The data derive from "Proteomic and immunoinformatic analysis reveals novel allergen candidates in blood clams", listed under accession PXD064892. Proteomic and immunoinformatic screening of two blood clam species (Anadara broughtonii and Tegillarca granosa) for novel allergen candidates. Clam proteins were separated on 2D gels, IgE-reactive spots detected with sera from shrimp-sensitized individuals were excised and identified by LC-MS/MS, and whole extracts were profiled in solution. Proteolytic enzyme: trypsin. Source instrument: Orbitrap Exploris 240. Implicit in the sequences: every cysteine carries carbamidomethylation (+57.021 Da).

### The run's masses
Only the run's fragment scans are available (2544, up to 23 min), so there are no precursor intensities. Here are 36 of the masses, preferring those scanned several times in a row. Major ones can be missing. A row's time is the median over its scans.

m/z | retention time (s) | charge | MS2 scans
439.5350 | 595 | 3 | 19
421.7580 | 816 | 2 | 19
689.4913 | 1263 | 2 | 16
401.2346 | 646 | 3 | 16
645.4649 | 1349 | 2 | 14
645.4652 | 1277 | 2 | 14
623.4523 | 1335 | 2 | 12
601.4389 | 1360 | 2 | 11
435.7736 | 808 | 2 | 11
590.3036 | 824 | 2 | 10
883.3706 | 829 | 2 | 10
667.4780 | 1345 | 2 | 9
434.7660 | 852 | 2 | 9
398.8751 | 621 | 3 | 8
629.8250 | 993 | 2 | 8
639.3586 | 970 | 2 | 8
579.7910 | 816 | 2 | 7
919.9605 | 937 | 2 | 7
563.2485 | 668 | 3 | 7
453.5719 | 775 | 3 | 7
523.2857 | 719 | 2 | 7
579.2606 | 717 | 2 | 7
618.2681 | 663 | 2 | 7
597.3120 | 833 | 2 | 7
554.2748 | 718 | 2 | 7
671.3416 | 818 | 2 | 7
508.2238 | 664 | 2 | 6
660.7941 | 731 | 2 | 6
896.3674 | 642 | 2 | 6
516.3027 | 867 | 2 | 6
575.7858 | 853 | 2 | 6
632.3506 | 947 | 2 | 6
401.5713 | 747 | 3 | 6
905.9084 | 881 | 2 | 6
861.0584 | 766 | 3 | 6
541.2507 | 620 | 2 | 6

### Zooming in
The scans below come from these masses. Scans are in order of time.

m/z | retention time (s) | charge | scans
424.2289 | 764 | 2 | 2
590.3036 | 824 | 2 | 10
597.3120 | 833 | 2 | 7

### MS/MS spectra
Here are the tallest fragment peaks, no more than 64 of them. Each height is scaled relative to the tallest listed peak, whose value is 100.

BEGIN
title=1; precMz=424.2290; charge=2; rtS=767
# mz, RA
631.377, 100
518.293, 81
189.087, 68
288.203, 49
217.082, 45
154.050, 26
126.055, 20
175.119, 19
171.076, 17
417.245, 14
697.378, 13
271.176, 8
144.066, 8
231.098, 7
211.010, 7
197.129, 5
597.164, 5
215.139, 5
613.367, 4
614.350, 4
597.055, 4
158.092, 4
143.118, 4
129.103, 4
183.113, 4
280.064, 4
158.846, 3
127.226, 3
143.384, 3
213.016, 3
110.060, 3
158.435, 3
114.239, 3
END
Top hit: SEITELR
ID confidence: very strong
Peak labels: {"158.09": "y1-NH3", "175.12": "y1", "189.09": "a2", "197.13": "int(IT-H2O)", "215.14": "int(IT)", "217.08": "b2", "231.10": "int(TE)", "271.18": "y2-NH3", "288.20": "y2", "417.25": "y3", "518.29": "y4", "613.37": "y5-H2O", "614.35": "y5-NH3", "631.38": "y5"}

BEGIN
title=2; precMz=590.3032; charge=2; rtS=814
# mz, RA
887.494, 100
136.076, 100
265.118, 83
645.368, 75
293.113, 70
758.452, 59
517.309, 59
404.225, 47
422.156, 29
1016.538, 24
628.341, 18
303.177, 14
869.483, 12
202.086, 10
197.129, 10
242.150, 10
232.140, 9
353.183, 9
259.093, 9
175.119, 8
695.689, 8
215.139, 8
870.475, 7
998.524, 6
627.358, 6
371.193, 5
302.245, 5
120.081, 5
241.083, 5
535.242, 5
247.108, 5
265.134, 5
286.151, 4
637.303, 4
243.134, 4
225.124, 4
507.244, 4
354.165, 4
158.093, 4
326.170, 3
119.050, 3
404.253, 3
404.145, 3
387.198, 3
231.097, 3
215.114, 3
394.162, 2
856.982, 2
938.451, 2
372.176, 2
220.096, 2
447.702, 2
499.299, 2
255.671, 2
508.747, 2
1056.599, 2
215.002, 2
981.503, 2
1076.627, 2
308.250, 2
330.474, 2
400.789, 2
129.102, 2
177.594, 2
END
Top hit: YEELQITAGR
ID confidence: very strong
Peak labels: {"136.08": "Imm-Y", "158.09": "y1-NH3", "175.12": "y1", "197.13": "int(IT-H2O)", "215.11": "y2-NH3", "215.14": "int(IT)", "225.12": "int(EL-H2O)", "231.10": "int(EE-CO)", "232.14": "y2", "241.08": "int(EE-H2O)", "242.15": "int(LQ)", "243.13": "int(EL)", "259.09": "int(EE)", "265.12": "a2", "286.15": "y3-NH3", "293.11": "b2", "303.18": "y3", "353.18": "int(ELQ-H2O)", "354.17": "int(EEL-H2O)", "371.19": "int(ELQ)", "372.18": "int(EEL)", "387.20": "y4-NH3", "394.16": "a3", "404.15": "b3-H2O", "404.23": "y4", "422.16": "b3", "499.30": "y5-H2O", "507.24": "a4", "517.31": "y5", "535.24": "b4", "627.36": "y6-H2O", "628.34": "y6-NH3", "645.37": "y6", "758.45": "y7", "869.48": "y8-H2O", "870.48": "y8-NH3", "887.49": "y8", "998.52": "y9-H2O", "1016.54": "y9"}

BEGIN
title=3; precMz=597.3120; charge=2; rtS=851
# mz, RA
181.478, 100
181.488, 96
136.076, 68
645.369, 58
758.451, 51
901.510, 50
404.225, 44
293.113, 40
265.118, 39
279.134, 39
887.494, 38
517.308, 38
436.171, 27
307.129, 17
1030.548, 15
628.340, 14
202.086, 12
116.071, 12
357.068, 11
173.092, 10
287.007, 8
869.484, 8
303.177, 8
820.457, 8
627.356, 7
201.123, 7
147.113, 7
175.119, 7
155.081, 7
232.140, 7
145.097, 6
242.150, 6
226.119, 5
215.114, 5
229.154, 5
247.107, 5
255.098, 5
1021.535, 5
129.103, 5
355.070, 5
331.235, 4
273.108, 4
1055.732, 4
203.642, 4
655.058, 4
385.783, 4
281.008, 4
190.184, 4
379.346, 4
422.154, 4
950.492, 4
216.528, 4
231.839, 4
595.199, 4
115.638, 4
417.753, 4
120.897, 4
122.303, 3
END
Relative to scan 2, this peptide measures about 14.02 Da heavier. Shared peaks include that scan's y1, y2, y3, y4, y5, y6, y7 and y8. Moved by the same mass: scan 2's b2 to 307.13, b3 to 436.17, y9 to 1030.55.
Top hit: YE(+14.02)ELQITAGR
ID confidence: strong
Peak labels: {"136.08": "Imm-Y", "145.10": "int(TA-CO)", "155.08": "int(TA-H2O)", "173.09": "int(TA)", "175.12": "y1", "215.11": "y2-NH3", "232.14": "y2", "242.15": "int(LQ)", "255.10": "int(E(+14.02)E-H2O)", "273.11": "int(E(+14.02)E)", "279.13": "a2", "303.18": "y3", "307.13": "b2", "404.23": "y4", "436.17": "b3", "517.31": "y5", "627.36": "y6-H2O", "628.34": "y6-NH3", "645.37": "y6", "758.45": "y7", "869.48": "y8-H2O", "887.49": "y8", "1030.55": "y9"}

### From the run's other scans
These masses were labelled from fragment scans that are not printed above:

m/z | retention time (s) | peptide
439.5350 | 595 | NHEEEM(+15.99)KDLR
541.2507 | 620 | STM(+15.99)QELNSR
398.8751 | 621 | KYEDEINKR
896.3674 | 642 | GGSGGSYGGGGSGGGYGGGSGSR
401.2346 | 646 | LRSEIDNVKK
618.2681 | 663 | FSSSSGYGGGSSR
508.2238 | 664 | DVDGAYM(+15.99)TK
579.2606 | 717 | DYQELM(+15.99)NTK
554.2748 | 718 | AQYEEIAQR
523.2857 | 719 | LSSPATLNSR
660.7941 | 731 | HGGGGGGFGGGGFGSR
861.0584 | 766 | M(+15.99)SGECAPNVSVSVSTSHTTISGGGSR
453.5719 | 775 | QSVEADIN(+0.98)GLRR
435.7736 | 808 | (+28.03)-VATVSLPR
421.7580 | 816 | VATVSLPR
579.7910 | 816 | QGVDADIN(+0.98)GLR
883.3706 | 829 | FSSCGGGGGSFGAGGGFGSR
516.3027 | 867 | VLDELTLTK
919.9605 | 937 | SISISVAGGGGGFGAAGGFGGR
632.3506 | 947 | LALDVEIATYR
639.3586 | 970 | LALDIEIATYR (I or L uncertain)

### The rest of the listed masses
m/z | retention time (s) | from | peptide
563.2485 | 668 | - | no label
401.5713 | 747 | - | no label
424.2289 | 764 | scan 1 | SEITELR
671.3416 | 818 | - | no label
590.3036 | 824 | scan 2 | YEELQITAGR
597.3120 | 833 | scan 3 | YE(+14.02)ELQITAGR
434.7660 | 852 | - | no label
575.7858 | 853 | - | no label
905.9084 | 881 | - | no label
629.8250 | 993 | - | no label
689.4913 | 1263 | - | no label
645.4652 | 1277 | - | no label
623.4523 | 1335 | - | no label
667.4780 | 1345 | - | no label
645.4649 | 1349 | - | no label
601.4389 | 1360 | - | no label